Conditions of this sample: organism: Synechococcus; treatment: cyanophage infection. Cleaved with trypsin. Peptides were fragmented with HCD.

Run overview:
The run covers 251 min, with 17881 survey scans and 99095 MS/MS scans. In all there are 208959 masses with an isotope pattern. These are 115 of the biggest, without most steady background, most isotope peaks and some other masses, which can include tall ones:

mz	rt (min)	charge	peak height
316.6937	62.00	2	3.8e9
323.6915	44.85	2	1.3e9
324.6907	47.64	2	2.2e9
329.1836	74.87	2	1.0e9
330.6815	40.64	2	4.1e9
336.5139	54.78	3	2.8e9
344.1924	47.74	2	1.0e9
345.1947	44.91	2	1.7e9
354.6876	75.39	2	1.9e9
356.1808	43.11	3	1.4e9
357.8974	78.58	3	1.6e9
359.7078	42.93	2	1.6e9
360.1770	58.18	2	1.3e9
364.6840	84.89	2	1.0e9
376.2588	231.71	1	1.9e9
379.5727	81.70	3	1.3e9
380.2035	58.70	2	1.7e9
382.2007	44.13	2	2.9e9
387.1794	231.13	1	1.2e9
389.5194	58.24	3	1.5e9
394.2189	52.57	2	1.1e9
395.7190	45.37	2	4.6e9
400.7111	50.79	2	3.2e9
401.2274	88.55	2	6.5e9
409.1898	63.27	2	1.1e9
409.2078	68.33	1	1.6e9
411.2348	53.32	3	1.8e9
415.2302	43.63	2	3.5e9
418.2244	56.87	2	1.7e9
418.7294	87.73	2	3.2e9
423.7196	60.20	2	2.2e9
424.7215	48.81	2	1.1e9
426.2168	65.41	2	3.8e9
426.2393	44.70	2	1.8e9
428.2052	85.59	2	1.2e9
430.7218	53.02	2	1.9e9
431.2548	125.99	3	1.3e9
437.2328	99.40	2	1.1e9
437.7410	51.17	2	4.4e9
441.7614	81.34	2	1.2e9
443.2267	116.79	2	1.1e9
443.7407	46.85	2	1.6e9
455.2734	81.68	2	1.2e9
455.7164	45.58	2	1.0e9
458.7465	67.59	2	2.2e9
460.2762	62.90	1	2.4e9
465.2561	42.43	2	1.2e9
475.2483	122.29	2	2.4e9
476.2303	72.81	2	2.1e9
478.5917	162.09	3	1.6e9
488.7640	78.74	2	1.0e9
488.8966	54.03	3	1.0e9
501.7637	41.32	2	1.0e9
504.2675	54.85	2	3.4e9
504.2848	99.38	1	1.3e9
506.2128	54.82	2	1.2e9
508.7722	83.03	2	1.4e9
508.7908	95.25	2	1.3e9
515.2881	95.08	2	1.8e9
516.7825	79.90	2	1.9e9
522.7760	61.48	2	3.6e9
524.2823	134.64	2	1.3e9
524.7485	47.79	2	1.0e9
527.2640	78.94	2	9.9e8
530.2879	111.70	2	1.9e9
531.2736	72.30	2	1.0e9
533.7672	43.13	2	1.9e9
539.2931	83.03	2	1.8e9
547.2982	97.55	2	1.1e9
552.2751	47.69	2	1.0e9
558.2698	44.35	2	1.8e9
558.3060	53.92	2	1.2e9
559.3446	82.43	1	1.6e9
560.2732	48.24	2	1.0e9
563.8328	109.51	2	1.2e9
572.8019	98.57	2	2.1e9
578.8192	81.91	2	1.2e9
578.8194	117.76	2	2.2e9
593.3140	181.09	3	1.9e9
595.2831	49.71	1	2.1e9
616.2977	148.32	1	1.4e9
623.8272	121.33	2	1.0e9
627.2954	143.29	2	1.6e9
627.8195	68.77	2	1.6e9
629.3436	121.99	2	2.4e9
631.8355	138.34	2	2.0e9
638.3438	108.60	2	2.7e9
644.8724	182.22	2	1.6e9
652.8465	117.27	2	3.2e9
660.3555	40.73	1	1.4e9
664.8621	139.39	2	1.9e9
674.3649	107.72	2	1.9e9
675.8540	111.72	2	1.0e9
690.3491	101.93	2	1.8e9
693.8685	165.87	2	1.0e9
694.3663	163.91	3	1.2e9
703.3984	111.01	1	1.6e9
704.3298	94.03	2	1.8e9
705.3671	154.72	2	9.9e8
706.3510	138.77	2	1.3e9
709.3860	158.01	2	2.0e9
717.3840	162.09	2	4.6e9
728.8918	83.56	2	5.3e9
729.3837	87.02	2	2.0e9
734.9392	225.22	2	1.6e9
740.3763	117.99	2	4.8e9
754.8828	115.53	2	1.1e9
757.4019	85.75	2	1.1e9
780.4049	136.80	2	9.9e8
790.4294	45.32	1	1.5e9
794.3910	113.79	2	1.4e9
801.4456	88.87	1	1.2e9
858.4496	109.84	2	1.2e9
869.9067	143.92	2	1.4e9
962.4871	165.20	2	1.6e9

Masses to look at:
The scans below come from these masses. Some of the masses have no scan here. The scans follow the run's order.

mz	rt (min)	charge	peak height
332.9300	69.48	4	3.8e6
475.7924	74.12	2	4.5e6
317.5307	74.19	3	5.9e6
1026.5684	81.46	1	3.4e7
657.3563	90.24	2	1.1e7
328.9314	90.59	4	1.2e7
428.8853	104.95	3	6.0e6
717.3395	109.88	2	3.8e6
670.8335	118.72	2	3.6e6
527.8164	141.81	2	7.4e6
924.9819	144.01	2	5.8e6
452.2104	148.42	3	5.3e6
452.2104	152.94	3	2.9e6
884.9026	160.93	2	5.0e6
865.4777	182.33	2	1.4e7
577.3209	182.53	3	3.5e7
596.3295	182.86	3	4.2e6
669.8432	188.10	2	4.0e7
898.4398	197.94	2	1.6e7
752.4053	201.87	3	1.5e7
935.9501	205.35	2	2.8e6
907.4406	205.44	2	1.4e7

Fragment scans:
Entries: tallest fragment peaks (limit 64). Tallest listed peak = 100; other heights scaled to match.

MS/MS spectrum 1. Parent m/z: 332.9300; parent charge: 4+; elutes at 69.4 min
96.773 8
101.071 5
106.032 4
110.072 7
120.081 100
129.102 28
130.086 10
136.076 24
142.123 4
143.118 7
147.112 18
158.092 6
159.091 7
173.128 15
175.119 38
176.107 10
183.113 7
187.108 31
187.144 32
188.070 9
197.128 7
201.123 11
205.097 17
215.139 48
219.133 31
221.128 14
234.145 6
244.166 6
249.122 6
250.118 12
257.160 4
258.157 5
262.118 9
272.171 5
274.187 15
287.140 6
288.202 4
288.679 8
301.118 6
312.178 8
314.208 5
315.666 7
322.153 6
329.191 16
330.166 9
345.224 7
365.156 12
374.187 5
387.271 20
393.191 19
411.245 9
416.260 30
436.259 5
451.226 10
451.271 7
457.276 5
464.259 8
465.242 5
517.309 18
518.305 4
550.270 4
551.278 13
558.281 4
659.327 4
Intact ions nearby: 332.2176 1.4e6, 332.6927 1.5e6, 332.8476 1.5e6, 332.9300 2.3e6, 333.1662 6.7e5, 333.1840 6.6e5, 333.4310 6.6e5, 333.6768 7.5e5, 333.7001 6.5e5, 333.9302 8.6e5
Fragment annotation:
y1 +R 175.119
y2 +H 312.178
y3 +V 411.245
y4 +M[Oxidation] 558.281
y5 +T 659.327
y5++ 330.166
y1-NH3 158.092
imm H 110.072
Peptide call: IKDDVVTM[Oxidation]VHR
How sure: 0.90

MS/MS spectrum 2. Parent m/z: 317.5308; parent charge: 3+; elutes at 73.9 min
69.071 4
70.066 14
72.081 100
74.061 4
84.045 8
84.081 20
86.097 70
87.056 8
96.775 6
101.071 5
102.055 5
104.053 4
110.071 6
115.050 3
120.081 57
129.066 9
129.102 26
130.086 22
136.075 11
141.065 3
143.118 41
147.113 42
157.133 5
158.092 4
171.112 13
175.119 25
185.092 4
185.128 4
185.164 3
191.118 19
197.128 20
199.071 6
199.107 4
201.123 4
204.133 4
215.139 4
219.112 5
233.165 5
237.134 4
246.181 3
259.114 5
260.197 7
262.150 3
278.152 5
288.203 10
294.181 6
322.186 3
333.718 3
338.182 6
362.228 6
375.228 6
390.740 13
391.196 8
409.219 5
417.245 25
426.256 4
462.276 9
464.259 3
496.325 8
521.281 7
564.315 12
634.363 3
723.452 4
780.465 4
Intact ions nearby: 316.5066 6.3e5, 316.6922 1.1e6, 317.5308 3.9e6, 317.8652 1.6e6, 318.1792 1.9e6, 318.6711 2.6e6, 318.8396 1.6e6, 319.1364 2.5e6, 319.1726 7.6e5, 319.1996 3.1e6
Fragment annotation:
y1 +K 147.113
y1++ 74.061
y2 +L 260.197
y4 +HV 496.325
y6++ +GI 333.718
y7 +G 723.452
y7++ 362.228
y8 +G 780.465
y8++ 390.740
y9++ +A 426.256
b2 +VA 171.112
y1-H2O 129.102
y1-NH3 130.086
a2 143.118
int(GG-CO) 87.056
int(AG-CO) 101.071
int(GG) 115.050
int(AG) 129.066
int(HV) 237.134
imm V 72.081
imm K-NH3 84.081
imm L/I 86.097
imm H 110.071
Peptide call: VAGGGIHVLK
How sure: 0.99

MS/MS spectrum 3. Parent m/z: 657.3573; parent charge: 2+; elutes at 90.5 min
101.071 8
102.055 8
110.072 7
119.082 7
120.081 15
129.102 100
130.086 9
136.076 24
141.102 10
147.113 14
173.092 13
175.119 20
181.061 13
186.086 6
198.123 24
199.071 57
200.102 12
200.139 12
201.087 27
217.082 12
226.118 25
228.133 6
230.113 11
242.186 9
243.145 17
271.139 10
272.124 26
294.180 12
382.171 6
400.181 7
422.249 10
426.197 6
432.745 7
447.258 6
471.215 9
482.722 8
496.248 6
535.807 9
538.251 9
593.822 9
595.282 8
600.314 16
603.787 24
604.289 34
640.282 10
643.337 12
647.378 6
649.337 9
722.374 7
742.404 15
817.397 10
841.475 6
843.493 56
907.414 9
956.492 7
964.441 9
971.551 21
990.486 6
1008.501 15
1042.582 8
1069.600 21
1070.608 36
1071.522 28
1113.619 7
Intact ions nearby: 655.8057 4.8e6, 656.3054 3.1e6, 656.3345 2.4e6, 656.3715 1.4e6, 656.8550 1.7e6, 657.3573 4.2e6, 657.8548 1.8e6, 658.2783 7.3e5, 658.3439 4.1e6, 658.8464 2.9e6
Fragment annotation:
y1 +R 175.119
y5 643.337
y6 +V 742.404
y7 +V 841.475
y8 +D 956.492
y9 +D 1071.522
y10++ +K 600.314
b2 +IK 242.186
imm H 110.072
Peptide call: IKDDVVTMVHR isolated at M+1
How sure: 0.90

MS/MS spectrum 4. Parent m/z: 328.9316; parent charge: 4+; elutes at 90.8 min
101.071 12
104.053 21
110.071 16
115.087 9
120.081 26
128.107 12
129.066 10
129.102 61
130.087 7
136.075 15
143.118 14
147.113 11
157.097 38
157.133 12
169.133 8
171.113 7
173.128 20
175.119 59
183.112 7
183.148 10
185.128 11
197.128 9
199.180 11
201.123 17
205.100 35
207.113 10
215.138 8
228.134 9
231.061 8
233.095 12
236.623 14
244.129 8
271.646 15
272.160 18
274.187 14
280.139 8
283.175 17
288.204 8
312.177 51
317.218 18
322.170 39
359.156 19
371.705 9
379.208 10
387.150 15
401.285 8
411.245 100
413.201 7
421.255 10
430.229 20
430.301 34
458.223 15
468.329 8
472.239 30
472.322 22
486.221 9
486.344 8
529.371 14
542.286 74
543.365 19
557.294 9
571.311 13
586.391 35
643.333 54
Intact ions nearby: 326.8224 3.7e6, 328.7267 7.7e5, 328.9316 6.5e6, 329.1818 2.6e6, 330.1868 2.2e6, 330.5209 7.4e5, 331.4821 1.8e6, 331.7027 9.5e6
Against scan 1, the neutral mass is about 15.99 Da lighter. Recurring here: scan 1's y1, y2 and y3. Moved by the same mass, divided by the ion's charge: that scan's y4 to 542.286, y5 to 643.333, y5++ to 322.170.
Fragment annotation:
y1 +R 175.119
y2 +H 312.177
y3 +V 411.245
y4 +M 542.286
y4++ 271.646
y5 +T 643.333
y5++ 322.170
y6++ +V 371.705
b4 472.239
b4++ 236.623
b5 +V 571.311
int(KDD) 359.156
int(KDDV) 458.223
imm M 104.053
imm H 110.071
Peptide call: IKDDVVTMVHR
How sure: 0.99

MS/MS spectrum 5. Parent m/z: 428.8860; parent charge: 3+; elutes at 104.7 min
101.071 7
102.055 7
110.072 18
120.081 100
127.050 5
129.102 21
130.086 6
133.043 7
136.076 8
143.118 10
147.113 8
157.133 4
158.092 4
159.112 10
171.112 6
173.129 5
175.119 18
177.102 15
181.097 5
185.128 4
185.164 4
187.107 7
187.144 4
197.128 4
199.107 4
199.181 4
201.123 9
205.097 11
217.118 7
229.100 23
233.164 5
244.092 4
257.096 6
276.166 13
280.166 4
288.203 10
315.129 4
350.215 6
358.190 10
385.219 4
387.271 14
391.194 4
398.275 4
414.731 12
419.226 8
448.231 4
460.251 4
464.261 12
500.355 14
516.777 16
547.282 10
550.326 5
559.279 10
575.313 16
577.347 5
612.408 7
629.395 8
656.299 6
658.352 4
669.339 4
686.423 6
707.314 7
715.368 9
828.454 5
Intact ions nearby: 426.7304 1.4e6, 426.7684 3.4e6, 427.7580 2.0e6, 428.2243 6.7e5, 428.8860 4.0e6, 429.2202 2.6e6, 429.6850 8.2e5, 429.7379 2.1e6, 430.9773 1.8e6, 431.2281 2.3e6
Fragment annotation:
y1 +R 175.119
y2 +T 276.166
y3 +D 391.194
y5 +GV 547.282
y6 +C[Carbamidomethyl] 707.314
b5 464.261
b6 +I 577.347
y1-NH3 158.092
imm H 110.072
imm C(cam) 133.043
Peptide call: HGLVGIC[Carbamidomethyl]GVDTR isolated at M+1
How sure: 0.90

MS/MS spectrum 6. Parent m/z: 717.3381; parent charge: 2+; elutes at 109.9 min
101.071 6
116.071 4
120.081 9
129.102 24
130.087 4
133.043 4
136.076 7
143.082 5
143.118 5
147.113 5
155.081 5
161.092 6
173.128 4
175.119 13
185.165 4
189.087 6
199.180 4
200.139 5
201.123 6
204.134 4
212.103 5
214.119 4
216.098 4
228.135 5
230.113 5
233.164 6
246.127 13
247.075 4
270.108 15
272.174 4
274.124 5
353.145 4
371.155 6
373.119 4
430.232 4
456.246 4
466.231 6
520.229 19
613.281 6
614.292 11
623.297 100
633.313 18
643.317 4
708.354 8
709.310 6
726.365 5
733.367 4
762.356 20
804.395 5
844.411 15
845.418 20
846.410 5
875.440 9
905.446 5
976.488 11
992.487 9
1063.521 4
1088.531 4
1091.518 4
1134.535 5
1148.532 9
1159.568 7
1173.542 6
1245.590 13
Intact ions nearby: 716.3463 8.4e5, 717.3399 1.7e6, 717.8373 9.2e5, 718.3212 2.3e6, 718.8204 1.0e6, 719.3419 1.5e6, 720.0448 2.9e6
Fragment annotation:
y1 +R 175.119
y4 +GQC[Carbamidomethyl] 520.229
y5 +L 633.313
y6 +E 762.356
y7 +L 875.440
y8 +T 976.488
y9 +D 1091.518
y10 +G 1148.532
y11 +P 1245.590
y11++ 623.297
b2 +ST 189.087
y11-H2O++ 614.292
a2 161.092
int(PG) 155.081
int(PGD) 270.108
int(TPGD) 371.155
int(PGDTLE) 613.281
imm Q 101.071
imm C(cam) 133.043
Peptide call: STPGDTLELGQC[Carbamidomethyl]R
How sure: 0.99

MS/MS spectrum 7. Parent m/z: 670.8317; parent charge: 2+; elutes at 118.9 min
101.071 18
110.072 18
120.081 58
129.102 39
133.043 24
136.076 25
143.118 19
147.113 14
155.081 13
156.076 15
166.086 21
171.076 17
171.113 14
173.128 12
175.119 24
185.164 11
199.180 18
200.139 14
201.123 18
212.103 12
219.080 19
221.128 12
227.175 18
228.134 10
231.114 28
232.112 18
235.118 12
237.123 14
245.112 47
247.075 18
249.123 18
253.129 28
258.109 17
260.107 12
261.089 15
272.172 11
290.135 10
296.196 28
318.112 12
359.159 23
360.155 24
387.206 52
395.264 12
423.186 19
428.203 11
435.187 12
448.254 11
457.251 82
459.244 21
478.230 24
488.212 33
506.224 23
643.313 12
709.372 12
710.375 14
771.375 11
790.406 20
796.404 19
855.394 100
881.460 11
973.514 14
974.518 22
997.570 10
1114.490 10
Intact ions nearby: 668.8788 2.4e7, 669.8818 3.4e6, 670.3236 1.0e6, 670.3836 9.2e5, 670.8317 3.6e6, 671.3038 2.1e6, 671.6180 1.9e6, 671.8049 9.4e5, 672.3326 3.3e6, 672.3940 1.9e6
Fragment annotation:
y1 +R 175.119
y4 +PGQ 457.251
y6 +AD 643.313
y8 +PD 855.394
y8++ 428.203
y10 +C[Carbamidomethyl]V 1114.490
b2 +LL 227.175
b3 +C[Carbamidomethyl] 387.206
a2 199.180
imm Q 101.071
imm C(cam) 133.043
Peptide call: LLC[Carbamidomethyl]VPDADPGQR
How sure: 0.95

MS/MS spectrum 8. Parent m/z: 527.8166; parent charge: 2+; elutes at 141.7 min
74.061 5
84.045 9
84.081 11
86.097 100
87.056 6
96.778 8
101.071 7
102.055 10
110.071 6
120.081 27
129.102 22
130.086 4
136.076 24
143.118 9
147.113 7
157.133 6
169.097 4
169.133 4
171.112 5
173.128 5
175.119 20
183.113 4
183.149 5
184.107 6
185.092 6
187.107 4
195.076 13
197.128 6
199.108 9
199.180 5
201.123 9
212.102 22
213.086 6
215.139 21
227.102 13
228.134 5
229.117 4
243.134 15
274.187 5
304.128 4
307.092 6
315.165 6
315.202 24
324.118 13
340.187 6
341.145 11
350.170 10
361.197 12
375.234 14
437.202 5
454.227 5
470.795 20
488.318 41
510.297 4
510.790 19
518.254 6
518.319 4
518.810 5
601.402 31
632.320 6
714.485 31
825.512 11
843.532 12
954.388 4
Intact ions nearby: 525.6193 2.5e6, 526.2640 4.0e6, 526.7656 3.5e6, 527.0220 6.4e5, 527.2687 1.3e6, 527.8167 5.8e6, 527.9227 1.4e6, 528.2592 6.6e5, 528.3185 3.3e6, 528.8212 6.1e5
Fragment annotation:
y1 +R 175.119
y2 +V 274.187
y3 +T 375.234
y4 +L 488.318
y5 +I 601.402
y6 +L 714.485
y7 +E 843.532
y8++ +P 470.795
b2 +NP 212.102
b3 +E 341.145
b4 +L 454.227
y7-H2O 825.512
b2-NH3 195.076
b3-NH3 324.118
b4-NH3 437.202
a1 87.056
a2 184.107
precursor-H2O++ 518.810
int(TV-CO) 173.128
int(TV-H2O) 183.113
int(LT-H2O) 197.128
int(PE-CO) 199.108
int(TV) 201.123
int(LT) 215.139
int(PE) 227.102
int(EL) 243.134
int(PEL) 340.187
imm T 74.061
imm E-H2O 84.045
imm L/I 86.097
imm E 102.055
Peptide call: NPELILTVR
How sure: 0.99

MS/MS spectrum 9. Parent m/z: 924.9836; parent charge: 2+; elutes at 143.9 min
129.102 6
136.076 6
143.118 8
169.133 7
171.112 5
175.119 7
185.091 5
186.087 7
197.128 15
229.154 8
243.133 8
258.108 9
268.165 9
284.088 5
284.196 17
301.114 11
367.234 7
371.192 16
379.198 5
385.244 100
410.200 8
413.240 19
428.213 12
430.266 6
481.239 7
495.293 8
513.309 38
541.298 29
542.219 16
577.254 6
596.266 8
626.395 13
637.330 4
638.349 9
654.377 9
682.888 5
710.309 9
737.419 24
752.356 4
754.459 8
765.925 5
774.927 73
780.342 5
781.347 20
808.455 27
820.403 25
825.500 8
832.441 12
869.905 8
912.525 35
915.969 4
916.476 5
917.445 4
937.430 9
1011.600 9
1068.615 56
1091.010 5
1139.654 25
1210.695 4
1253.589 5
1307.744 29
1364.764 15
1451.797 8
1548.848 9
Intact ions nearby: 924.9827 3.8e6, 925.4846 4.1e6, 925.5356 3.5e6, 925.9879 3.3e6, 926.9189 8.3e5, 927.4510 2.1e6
Fragment annotation:
y2 +PL 229.154
y5 +GAR 513.309
y6 +L 626.395
y7 +Q 754.459
y8 +A 825.500
y9 +S 912.525
y10 +V 1011.600
y11 +G 1068.615
y12 +A 1139.654
y13 +A 1210.695
y14 +P 1307.744
y14++ 654.377
y15 +G 1364.764
y15++ 682.888
y16 +S 1451.797
y17 +P 1548.848
y17++ 774.927
y18++ +D 832.441
b2 +GQ 186.087
b3 +D 301.114
b6 +PSG 542.219
b8 +PA 710.309
b9 +A 781.347
b11 +GV 937.430
y17-H2O++ 765.925
b3-NH3 284.088
precursor-H2O++ 915.969
precursor-NH3++ 916.476
int(LG-CO) 143.118
int(LG) 171.112
int(PS) 185.091
int(PSGPA) 410.200
int(PSGPAA) 481.239
Peptide call: GQDPSGPAAGVSAQLGARPL
How sure: 0.99

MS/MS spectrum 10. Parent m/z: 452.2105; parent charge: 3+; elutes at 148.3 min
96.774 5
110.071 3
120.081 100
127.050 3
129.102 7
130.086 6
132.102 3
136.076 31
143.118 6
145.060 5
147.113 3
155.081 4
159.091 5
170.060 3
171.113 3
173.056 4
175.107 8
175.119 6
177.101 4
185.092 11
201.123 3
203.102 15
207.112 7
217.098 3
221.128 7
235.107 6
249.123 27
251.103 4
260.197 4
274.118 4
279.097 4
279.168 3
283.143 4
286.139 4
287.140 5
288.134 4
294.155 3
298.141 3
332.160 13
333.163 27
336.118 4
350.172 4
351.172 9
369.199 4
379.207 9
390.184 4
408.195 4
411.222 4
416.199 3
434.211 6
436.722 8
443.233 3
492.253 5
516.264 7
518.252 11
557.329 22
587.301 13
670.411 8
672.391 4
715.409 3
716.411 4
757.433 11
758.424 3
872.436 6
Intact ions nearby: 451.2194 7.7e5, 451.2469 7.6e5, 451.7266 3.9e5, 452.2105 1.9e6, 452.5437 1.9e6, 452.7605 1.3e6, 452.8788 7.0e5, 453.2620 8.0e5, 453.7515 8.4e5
Fragment annotation:
y1 +R 175.119
y2 +H[Carbamidomethyl] 369.199
y3 +F 516.264
y4 +A 587.301
y4++ 294.155
y6++ +GL 379.207
y7 +D 872.436
y7++ 436.722
y8++ +Y 518.252
b2 +DG 173.056
a2 145.060
int(DGL) 286.139
int(YDG) 336.118
imm H 110.071
imm F 120.081
imm Y 136.076
Peptide call: DGFYDGLAFH[Carbamidomethyl]R
How sure: 0.90

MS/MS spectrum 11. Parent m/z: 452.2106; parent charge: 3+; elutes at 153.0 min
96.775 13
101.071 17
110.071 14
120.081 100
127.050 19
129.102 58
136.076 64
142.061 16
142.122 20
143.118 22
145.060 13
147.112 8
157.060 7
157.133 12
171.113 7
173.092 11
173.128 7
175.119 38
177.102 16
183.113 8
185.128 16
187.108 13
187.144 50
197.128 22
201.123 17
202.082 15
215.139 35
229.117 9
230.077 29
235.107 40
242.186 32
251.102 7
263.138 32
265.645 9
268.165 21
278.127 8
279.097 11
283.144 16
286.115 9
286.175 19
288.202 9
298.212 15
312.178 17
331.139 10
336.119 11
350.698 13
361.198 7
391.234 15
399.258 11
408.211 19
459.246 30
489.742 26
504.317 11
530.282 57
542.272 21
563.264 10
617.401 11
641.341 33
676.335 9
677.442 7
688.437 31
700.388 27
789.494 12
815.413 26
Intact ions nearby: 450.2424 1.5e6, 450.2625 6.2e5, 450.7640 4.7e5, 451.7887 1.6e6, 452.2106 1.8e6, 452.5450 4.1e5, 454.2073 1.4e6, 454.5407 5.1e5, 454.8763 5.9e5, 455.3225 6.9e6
Fragment annotation:
y1 +R 175.119
y2 +H 312.178
y3 +F 459.246
y4 +A 530.282
y4++ 265.645
y6 +GL 700.388
y6++ 350.698
y7 +D 815.413
y7++ 408.211
y8++ +Y 489.742
b2 +[Carbamidomethyl]-DG 230.077
a1 145.060
a2 202.082
int(YDG) 336.119
imm H 110.071
imm F 120.081
imm Y 136.076
Peptide call: [Carbamidomethyl]-DGFYDGLAFHR
How sure: 0.60
Competing matches: D[Carbamidomethyl]GFYDGLAFHR (confidence 0.10)
The fragments leave the site open.

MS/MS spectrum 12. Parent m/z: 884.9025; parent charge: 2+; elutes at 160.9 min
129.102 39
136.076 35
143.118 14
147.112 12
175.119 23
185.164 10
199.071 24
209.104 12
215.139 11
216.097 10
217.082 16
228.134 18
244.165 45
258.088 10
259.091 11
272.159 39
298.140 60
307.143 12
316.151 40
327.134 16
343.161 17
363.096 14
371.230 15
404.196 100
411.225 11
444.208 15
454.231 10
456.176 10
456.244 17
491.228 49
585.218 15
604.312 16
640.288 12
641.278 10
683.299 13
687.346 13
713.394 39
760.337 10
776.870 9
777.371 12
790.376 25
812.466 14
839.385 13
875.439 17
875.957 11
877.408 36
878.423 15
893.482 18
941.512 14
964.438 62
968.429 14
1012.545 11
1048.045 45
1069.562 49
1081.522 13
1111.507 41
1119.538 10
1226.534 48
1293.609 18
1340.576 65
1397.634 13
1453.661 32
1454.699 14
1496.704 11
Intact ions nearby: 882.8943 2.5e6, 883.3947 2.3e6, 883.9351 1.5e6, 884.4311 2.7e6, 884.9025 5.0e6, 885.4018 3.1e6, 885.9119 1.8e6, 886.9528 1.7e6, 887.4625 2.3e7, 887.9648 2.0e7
Fragment annotation:
y1 +K 147.112
y2 +C[Carbamidomethyl] 307.143
y3 +P 404.196
y4 +S 491.228
y5 +L 604.312
y7 +GE 790.376
y8 +S 877.408
y9 +S 964.438
y10 +F 1111.507
y11 +D 1226.534
y12 +N 1340.576
y13 +L 1453.661
y14++ +V 776.870
b2 +ES 217.082
b3 +V 316.151
y1-H2O 129.102
b2-H2O 199.071
b3-H2O 298.140
b4-H2O 411.225
b6-H2O 640.288
b6-NH3 641.278
int(LN) 228.134
int(LND) 343.161
y14++ isotope 777.371
Peptide call: ESVLNDFSSGELSPC[Carbamidomethyl]K
How sure: 0.99

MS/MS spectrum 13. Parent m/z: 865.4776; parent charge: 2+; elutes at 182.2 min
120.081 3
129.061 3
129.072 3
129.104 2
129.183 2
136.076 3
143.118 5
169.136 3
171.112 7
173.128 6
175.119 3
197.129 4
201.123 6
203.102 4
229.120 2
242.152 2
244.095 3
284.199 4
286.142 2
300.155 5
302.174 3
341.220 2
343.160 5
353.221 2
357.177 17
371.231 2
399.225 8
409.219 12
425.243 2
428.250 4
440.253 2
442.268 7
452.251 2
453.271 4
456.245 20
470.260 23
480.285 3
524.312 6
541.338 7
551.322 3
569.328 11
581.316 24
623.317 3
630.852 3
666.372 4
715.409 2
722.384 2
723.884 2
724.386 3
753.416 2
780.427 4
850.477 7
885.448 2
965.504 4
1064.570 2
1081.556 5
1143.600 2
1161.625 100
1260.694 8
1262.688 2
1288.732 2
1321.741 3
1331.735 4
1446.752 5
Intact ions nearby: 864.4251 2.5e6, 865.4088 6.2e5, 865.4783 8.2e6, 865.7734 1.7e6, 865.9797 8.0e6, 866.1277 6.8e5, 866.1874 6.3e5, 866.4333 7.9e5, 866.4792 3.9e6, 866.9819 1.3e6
Fragment annotation:
y1 +R 175.119
y3 +FS 409.219
y5 +VD 623.317
y6 +V 722.384
y7 +K 850.477
y8 +D 965.504
y9 +V 1064.570
y10 +P 1161.625
y10++ 581.316
y11 +V 1260.694
y11++ 630.852
y12 +A 1331.735
y13 +D 1446.752
y13++ 723.884
y14++ +I 780.427
b2 +GL 171.112
b3 +I 284.199
b4 +D 399.225
b5 +A 470.260
b6 +V 569.328
b7 +P 666.372
b13 1321.741
y10-H2O 1143.600
b5-H2O 452.251
b6-H2O 551.322
a2 143.118
a4 371.231
a5 442.268
int(VP) 197.129
int(ID-CO) 201.123
int(ID) 229.120
int(DAV) 286.142
int(IDA) 300.155
int(PVDK) 440.253
imm F 120.081
y13++ isotope 724.386
Peptide call: GLIDAVPVDKVVDFSR
How sure: 0.99

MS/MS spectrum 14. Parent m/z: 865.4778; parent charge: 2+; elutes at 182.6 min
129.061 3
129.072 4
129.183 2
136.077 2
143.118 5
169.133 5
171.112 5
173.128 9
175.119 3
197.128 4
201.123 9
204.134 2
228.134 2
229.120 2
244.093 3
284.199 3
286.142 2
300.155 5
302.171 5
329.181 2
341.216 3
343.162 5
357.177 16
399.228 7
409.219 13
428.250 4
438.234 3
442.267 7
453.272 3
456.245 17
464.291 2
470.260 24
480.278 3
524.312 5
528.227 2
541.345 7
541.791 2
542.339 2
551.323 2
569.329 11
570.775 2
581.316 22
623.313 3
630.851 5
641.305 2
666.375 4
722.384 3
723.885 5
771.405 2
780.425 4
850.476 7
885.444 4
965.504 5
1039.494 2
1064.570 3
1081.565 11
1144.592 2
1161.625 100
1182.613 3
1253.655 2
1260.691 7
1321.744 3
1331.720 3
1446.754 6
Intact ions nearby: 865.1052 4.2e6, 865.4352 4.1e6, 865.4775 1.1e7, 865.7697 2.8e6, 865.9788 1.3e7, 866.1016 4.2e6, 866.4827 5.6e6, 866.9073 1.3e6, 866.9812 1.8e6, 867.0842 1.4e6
The same precursor as scan 13 and at about the same time. Shared peaks include scan 13's y10, y10++, y11, y11++, y12, y13, y13++ and y14++.
Fragment annotation:
y1 +R 175.119
y3 +FS 409.219
y5 +VD 623.313
y6 +V 722.384
y7 +K 850.476
y8 +D 965.504
y9 +V 1064.570
y10 +P 1161.625
y10++ 581.316
y11 +V 1260.691
y11++ 630.851
y12 +A 1331.720
y13 +D 1446.754
y13++ 723.885
y14++ +I 780.425
b2 +GL 171.112
b3 +I 284.199
b4 +D 399.228
b5 +A 470.260
b6 +V 569.329
b7 +P 666.375
b13 1321.744
y10-NH3 1144.592
b6-H2O 551.323
a2 143.118
a5 442.267
int(VP-CO) 169.133
int(VP) 197.128
int(DAV) 286.142
int(IDA) 300.155
Peptide call: GLIDAVPVDKVVDFSR
How sure: 0.99

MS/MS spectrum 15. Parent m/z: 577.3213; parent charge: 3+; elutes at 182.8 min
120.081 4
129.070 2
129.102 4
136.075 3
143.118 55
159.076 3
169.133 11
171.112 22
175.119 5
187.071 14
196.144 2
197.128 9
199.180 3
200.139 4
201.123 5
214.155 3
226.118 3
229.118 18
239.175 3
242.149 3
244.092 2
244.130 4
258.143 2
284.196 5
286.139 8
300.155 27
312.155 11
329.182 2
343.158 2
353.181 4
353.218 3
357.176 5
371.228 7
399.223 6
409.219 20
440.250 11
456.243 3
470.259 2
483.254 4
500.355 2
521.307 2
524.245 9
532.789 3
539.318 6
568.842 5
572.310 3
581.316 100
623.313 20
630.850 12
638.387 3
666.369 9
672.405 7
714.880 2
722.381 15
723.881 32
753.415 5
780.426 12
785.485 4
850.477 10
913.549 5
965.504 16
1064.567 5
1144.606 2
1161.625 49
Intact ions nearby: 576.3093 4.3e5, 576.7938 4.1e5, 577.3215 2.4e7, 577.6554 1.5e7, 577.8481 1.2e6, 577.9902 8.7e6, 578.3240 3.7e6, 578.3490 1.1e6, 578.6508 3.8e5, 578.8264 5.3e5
The same neutral mass as scan 14, in a different charge state and at about the same time. Recurring here: scan 14's y7, y8, y9, y10, y10++, y11++, y13++ and y14++.
Fragment annotation:
y1 +R 175.119
y3 +FS 409.219
y4 +D 524.245
y5 +V 623.313
y6 +V 722.381
y7 +K 850.477
y8 +D 965.504
y8++ 483.254
y9 +V 1064.567
y9++ 532.789
y10 +P 1161.625
y10++ 581.316
y11++ +V 630.850
y13++ +DA 723.881
y14++ +I 780.426
b2 +GL 171.112
b3 +I 284.196
b4 +D 399.223
b5 +A 470.259
y6-NH3++ 353.181
y10-NH3 1144.606
y10-H2O++ 572.310
y13-H2O++ 714.880
a2 143.118
a4 371.228
int(DA-CO) 159.076
int(VP-CO) 169.133
int(DA) 187.071
int(VP) 197.128
int(ID-CO) 201.123
int(ID) 229.118
int(DK) 244.130
int(DAV) 286.139
int(IDA) 300.155
int(PVD) 312.155
int(PVDK) 440.250
int(PVDKV) 539.318
int(PVDKVV) 638.387
imm F 120.081
Peptide call: GLIDAVPVDKVVDFSR
How sure: 0.99
Probably co-isolated: QIQIGDLVLR, 2+, precursor 577.85. Ions: b2 242.149, y4 500.355, y6 672.405, y7 785.485, y8 913.549

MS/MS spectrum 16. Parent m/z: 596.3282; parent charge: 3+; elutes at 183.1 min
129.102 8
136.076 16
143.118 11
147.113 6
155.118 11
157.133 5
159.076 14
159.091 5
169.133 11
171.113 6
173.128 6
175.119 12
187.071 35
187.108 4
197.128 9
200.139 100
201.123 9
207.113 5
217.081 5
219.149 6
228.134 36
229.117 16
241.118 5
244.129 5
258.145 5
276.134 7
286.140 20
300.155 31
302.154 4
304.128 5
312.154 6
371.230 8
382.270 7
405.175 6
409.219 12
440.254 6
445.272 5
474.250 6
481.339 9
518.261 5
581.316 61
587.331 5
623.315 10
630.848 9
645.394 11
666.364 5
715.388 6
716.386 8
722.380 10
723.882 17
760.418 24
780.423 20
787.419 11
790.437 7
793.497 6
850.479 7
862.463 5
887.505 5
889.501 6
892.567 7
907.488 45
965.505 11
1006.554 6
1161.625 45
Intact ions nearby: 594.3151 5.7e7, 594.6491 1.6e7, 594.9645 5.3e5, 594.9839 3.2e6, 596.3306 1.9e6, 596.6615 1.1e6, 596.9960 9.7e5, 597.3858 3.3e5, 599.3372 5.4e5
Relative to scan 15, the neutral mass is about 57.02 Da heavier. Shared peaks include scan 15's y6, y7, y8, y10, y10++, y11++, y13++ and y14++. Moved by the same mass: that scan's b2 to 228.134.
Fragment annotation:
y1 +R 175.119
y3 +FS 409.219
y5 +VD 623.315
y6 +V 722.380
y7 +K 850.479
y8 +D 965.505
y10 +PV 1161.625
y10++ 581.316
y11++ +V 630.848
y12++ +A 666.364
y13++ +D 723.882
y14++ +I 780.423
b2 +[Carbamidomethyl]-GL 228.134
y8-H2O++ 474.250
a2 200.139
int(AV-CO) 143.118
int(DA-CO) 159.076
int(VP-CO) 169.133
int(AV) 171.113
int(DA) 187.071
int(VP) 197.128
int(ID-CO) 201.123
int(ID) 229.117
int(DK) 244.129
int(DAV) 286.140
int(IDA) 300.155
int(PVD) 312.154
Peptide call: [Carbamidomethyl]-GLIDAVPVDKVVDFSR
How sure: 0.60

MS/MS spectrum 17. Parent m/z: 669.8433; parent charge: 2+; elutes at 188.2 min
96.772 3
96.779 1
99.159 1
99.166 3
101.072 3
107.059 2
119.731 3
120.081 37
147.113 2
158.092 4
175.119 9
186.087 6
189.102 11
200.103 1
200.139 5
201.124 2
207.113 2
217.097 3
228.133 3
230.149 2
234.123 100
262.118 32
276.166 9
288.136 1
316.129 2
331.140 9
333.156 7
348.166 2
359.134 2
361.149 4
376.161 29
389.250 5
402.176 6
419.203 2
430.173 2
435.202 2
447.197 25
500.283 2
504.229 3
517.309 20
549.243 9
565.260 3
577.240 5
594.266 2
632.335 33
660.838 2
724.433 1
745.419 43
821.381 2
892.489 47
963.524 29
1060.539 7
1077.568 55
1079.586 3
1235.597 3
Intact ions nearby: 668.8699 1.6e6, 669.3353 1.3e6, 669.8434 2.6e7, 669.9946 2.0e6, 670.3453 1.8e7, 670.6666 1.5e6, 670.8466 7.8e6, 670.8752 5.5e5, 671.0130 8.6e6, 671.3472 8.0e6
Fragment annotation:
y1 +R 175.119
y2 +T 276.166
y3 +I 389.250
y4 +Q 517.309
y5 +D 632.335
y6 +I 745.419
y7 +F 892.489
y8 +A 963.524
y9 +N 1077.568
b2 +[Carbamidomethyl]-GF 262.118
b3 +N 376.161
b4 +A 447.197
b5 +F 594.266
y1-NH3 158.092
y4-NH3 500.283
y9-NH3 1060.539
b3-NH3 359.134
b4-NH3 430.173
b5-NH3 577.240
a2 234.123
a3 348.166
a4 419.203
precursor-H2O++ 660.838
int(NA) 186.087
int(FNA) 333.156
imm Q 101.072
imm F 120.081
Peptide call: [Carbamidomethyl]-GFNAFIDQITR
How sure: 0.40

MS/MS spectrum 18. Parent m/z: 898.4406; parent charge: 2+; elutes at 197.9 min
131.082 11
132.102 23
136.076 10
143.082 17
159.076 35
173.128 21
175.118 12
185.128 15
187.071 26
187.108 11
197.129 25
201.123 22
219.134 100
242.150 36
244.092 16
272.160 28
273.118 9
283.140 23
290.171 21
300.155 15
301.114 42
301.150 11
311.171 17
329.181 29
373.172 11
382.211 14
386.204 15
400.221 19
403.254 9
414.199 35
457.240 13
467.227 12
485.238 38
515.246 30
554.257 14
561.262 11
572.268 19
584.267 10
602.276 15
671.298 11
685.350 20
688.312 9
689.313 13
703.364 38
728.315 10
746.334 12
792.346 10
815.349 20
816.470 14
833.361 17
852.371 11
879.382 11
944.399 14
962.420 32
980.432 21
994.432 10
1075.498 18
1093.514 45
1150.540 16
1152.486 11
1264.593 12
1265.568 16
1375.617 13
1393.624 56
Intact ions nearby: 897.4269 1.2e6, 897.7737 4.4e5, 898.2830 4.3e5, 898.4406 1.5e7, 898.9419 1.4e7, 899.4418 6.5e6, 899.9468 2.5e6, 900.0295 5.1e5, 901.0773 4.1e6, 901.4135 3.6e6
Fragment annotation:
y1 +L 132.102
y2 +S 219.134
y3 +A 290.171
y4 +L 403.254
y8 703.364
b2 +AA 143.082
b3 +V 242.150
b4 +S 329.181
b5 +A 400.221
b6 +D 515.246
b7 +S 602.276
b8 +S 689.313
b9 +G 746.334
b10 +S 833.361
b11 +F 980.432
b12 +I 1093.514
b13 +G 1150.540
b15 +GG 1264.593
b16 +E 1393.624
y2-H2O 201.123
y3-H2O 272.160
y8-H2O 685.350
b4-H2O 311.171
b5-H2O 382.211
b7-H2O 584.267
b8-H2O 671.298
b9-H2O 728.315
b10-H2O 815.349
b11-H2O 962.420
b12-H2O 1075.498
b16-H2O 1375.617
int(SA-CO) 131.082
int(SA) 159.076
int(LA) 185.128
int(AD) 187.071
int(VS) 187.108
int(GGE) 244.092
int(GEL) 300.155
int(GGGE) 301.114
int(VSAD) 373.172
Peptide call: AAVSADSSGSFIGGGELASL
How sure: 0.99

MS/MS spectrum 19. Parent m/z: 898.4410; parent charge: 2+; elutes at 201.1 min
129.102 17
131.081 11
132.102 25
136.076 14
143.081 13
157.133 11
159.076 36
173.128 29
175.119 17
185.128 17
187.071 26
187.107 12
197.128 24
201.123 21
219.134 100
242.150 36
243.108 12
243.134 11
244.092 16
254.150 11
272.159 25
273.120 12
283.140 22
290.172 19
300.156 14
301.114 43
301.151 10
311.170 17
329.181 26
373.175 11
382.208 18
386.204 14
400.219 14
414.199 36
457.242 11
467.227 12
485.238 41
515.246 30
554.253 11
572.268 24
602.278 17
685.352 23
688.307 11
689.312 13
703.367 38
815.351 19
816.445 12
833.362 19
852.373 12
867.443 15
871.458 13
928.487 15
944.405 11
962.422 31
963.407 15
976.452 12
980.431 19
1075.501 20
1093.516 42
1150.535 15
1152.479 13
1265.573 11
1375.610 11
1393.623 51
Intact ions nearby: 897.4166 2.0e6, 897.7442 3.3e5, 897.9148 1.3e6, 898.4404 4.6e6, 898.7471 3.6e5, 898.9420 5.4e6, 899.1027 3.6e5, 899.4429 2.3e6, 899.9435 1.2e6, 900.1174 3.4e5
Same precursor as scan 18, but 3 min later. Shared peaks include scan 18's b11, b12, b13, b16, y1, y2, y3 and y8.
Fragment annotation:
y1 +L 132.102
y2 +S 219.134
y3 +A 290.172
y8 703.367
y9 +I 816.445
b2 +AA 143.081
b3 +V 242.150
b4 +S 329.181
b5 +A 400.219
b6 +D 515.246
b7 +S 602.278
b8 +S 689.312
b10 +GS 833.362
b11 +F 980.431
b12 +I 1093.516
b13 +G 1150.535
b16 +GGE 1393.623
y2-H2O 201.123
y3-H2O 272.159
y8-H2O 685.352
b4-H2O 311.170
b5-H2O 382.208
b10-H2O 815.351
b11-H2O 962.422
b12-H2O 1075.501
b16-H2O 1375.610
int(SA-CO) 131.081
int(LA-CO) 157.133
int(SA) 159.076
int(LA) 185.128
int(AD) 187.071
int(VS) 187.107
int(EL) 243.134
int(GGE) 244.092
int(GEL) 300.156
int(GGGE) 301.114
int(VSAD) 373.175
Peptide call: AAVSADSSGSFIGGGELASL
How sure: 0.99

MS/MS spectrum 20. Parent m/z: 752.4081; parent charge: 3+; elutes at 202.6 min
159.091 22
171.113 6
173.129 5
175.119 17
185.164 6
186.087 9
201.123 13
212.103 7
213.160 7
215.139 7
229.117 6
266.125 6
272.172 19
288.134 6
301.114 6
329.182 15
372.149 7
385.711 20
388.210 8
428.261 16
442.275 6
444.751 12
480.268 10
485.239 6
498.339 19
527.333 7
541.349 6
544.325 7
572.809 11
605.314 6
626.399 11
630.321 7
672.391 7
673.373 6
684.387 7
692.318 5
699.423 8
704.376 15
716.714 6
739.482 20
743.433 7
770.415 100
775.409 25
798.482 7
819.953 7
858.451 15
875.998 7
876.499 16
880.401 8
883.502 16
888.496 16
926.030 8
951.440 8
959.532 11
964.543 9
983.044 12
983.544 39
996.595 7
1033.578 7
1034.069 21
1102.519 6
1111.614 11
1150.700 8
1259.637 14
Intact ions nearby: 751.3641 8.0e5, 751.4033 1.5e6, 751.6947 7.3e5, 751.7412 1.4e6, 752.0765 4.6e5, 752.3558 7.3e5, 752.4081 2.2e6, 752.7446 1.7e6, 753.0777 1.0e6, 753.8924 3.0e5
Fragment annotation:
y1 +R 175.119
y4 +LQQ 544.325
y5 +E 673.373
y6 +P 770.415
y6++ 385.711
y7 +L 883.502
y8 +L 996.595
y9 +D 1111.614
b2 +HQ 266.125
b5 +PEL 605.314
b6 +V 704.376
b7 +A 775.409
b7++ 388.210
b8 +L 888.496
b8++ 444.751
b9 +A 959.532
b9++ 480.268
b11++ +NA 572.809
b12 +D 1259.637
b12++ 630.321
int(VA) 171.113
int(LV-CO) 185.164
int(AN) 186.087
int(DL-CO) 201.123
int(LV) 213.160
int(DL) 229.117
int(NAD) 301.114
int(ANAD) 372.149
Peptide call: HQPELVALANADLLPELQQR
How sure: 0.99

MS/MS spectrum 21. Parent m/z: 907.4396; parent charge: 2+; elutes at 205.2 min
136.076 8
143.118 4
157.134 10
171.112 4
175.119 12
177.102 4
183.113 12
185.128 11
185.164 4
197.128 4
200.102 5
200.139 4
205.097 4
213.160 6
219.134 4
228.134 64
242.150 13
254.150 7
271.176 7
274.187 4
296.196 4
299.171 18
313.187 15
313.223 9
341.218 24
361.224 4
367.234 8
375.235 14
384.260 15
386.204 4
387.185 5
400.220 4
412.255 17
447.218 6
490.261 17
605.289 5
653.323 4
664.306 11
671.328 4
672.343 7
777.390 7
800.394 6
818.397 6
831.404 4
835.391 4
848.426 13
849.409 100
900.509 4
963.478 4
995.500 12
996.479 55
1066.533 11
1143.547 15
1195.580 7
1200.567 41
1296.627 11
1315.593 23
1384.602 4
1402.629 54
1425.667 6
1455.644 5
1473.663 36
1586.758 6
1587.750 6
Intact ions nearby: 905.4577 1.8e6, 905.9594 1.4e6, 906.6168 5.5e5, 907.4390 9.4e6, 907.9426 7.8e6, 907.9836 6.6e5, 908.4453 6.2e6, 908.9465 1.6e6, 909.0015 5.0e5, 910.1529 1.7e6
Fragment annotation:
y1 +R 175.119
y2 +V 274.187
y3 +T 375.235
y4 +D 490.261
y5 +D 605.289
y7 +PF 849.409
y8 +F 996.479
y9 +F 1143.547
y10 +G 1200.567
y11 +D 1315.593
y12 +S 1402.629
y13 +A 1473.663
y14 +L 1586.758
b3 +GAV 228.134
b4 +L 341.218
b5 +A 412.255
b9 818.397
y7-H2O 831.404
y13-H2O 1455.644
b8-H2O 653.323
b9-H2O 800.394
a3 200.139
a4 313.223
a5 384.260
int(AV-CO) 143.118
int(LA-CO) 157.134
int(AV) 171.112
int(GF-CO) 177.102
int(LA) 185.128
int(VL-CO) 185.164
int(GF) 205.097
int(VL) 213.160
int(LASD) 387.185
y14 isotope 1587.750
Peptide call: GAVLASDGFFPFDDTVR
How sure: 0.99

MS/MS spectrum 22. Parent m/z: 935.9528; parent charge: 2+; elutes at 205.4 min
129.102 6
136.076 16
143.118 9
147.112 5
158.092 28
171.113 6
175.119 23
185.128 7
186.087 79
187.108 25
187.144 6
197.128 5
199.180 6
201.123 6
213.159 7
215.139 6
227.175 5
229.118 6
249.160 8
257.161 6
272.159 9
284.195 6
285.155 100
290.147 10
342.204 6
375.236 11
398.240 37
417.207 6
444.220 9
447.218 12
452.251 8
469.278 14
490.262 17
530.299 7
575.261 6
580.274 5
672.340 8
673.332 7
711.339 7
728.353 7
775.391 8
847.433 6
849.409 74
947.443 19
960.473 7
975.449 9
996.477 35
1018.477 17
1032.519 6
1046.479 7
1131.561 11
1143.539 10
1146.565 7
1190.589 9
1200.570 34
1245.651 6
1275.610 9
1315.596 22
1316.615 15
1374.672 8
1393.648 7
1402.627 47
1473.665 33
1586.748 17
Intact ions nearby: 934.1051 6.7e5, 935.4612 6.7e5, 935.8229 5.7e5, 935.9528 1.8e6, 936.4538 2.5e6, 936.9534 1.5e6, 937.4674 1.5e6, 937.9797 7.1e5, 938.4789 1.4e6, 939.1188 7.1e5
Compared with scan 21, the neutral mass is about 57.03 Da heavier. Recurring here: scan 21's y7, y8, y9, y10, y11, y12, y13 and y14. Moved by the same mass: that scan's b3 to 285.155, b4 to 398.240, b5 to 469.278.
Fragment annotation:
y1 +R 175.119
y3 +TV 375.236
y4 +D 490.262
y7 +PFD 849.409
y8 +F 996.477
y9 +F 1143.539
y10 +G 1200.570
y11 +D 1315.596
y12 +S 1402.627
y13 +A 1473.665
y14 +L 1586.748
b2 +[Carbamidomethyl]-GA 186.087
b3 +V 285.155
b4 +L 398.240
b5 +A 469.278
b8 +SDG 728.353
a2 158.092
a3 257.161
int(AV-CO) 143.118
int(AV) 171.113
int(LA) 185.128
int(TV) 201.123
int(VL) 213.159
int(LAS) 272.159
int(AVL) 284.195
Peptide call: [Carbamidomethyl]-GAVLASDGFFPFDDTVR
How sure: 0.75

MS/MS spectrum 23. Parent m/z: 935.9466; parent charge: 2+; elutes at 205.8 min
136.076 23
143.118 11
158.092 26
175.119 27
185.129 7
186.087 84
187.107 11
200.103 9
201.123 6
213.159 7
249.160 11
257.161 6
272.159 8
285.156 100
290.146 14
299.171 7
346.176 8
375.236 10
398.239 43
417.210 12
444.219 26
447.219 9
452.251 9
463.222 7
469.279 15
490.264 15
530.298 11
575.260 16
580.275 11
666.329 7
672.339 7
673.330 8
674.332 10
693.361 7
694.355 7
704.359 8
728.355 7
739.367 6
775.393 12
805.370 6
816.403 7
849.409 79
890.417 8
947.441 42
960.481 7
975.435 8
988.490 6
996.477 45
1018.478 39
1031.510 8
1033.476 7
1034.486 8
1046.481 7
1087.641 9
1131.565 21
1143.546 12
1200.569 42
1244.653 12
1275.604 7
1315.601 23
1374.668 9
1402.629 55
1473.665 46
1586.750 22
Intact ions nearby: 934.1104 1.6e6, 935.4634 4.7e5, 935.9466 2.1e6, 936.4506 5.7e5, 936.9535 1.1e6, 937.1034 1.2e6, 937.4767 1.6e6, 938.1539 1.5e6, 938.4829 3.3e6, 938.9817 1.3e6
Fragment annotation:
y1 +R 175.119
y3 +TV 375.236
y4 +D 490.264
y7 +PFD 849.409
y8 +F 996.477
y9 +F 1143.546
y10 +G 1200.569
y11 +D 1315.601
y12 +S 1402.629
y13 +A 1473.665
y14 +L 1586.750
b2 +[Carbamidomethyl]-GA 186.087
b3 +V 285.156
b4 +L 398.239
b5 +A 469.279
b8 +SDG 728.355
a2 158.092
a3 257.161
int(LA) 185.129
int(TV) 201.123
int(VL) 213.159
int(LAS) 272.159
Peptide call: [Carbamidomethyl]-GAVLASDGFFPFDDTVR
How sure: 0.40

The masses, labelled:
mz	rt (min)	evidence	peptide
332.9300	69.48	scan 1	IKDDVVTM[Oxidation]VHR
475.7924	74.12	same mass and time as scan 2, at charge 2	VAGGGIHVLK
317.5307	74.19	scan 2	VAGGGIHVLK
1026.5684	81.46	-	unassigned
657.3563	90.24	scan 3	IKDDVVTMVHR isolated at M+1
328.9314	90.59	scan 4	IKDDVVTMVHR
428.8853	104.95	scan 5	HGLVGIC[Carbamidomethyl]GVDTR isolated at M+1
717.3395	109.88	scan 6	STPGDTLELGQC[Carbamidomethyl]R
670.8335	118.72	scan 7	LLC[Carbamidomethyl]VPDADPGQR
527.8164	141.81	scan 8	NPELILTVR
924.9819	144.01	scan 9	GQDPSGPAAGVSAQLGARPL
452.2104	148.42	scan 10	DGFYDGLAFH[Carbamidomethyl]R
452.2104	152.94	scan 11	[Carbamidomethyl]-DGFYDGLAFHR (uncertain)
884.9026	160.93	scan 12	ESVLNDFSSGELSPC[Carbamidomethyl]K
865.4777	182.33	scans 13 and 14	GLIDAVPVDKVVDFSR
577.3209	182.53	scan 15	GLIDAVPVDKVVDFSR
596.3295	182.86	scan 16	[Carbamidomethyl]-GLIDAVPVDKVVDFSR (uncertain)
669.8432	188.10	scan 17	[Carbamidomethyl]-GFNAFIDQITR (only a guess)
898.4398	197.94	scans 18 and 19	AAVSADSSGSFIGGGELASL
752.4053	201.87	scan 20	HQPELVALANADLLPELQQR
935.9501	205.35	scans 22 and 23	[Carbamidomethyl]-GAVLASDGFFPFDDTVR (uncertain)
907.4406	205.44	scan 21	GAVLASDGFFPFDDTVR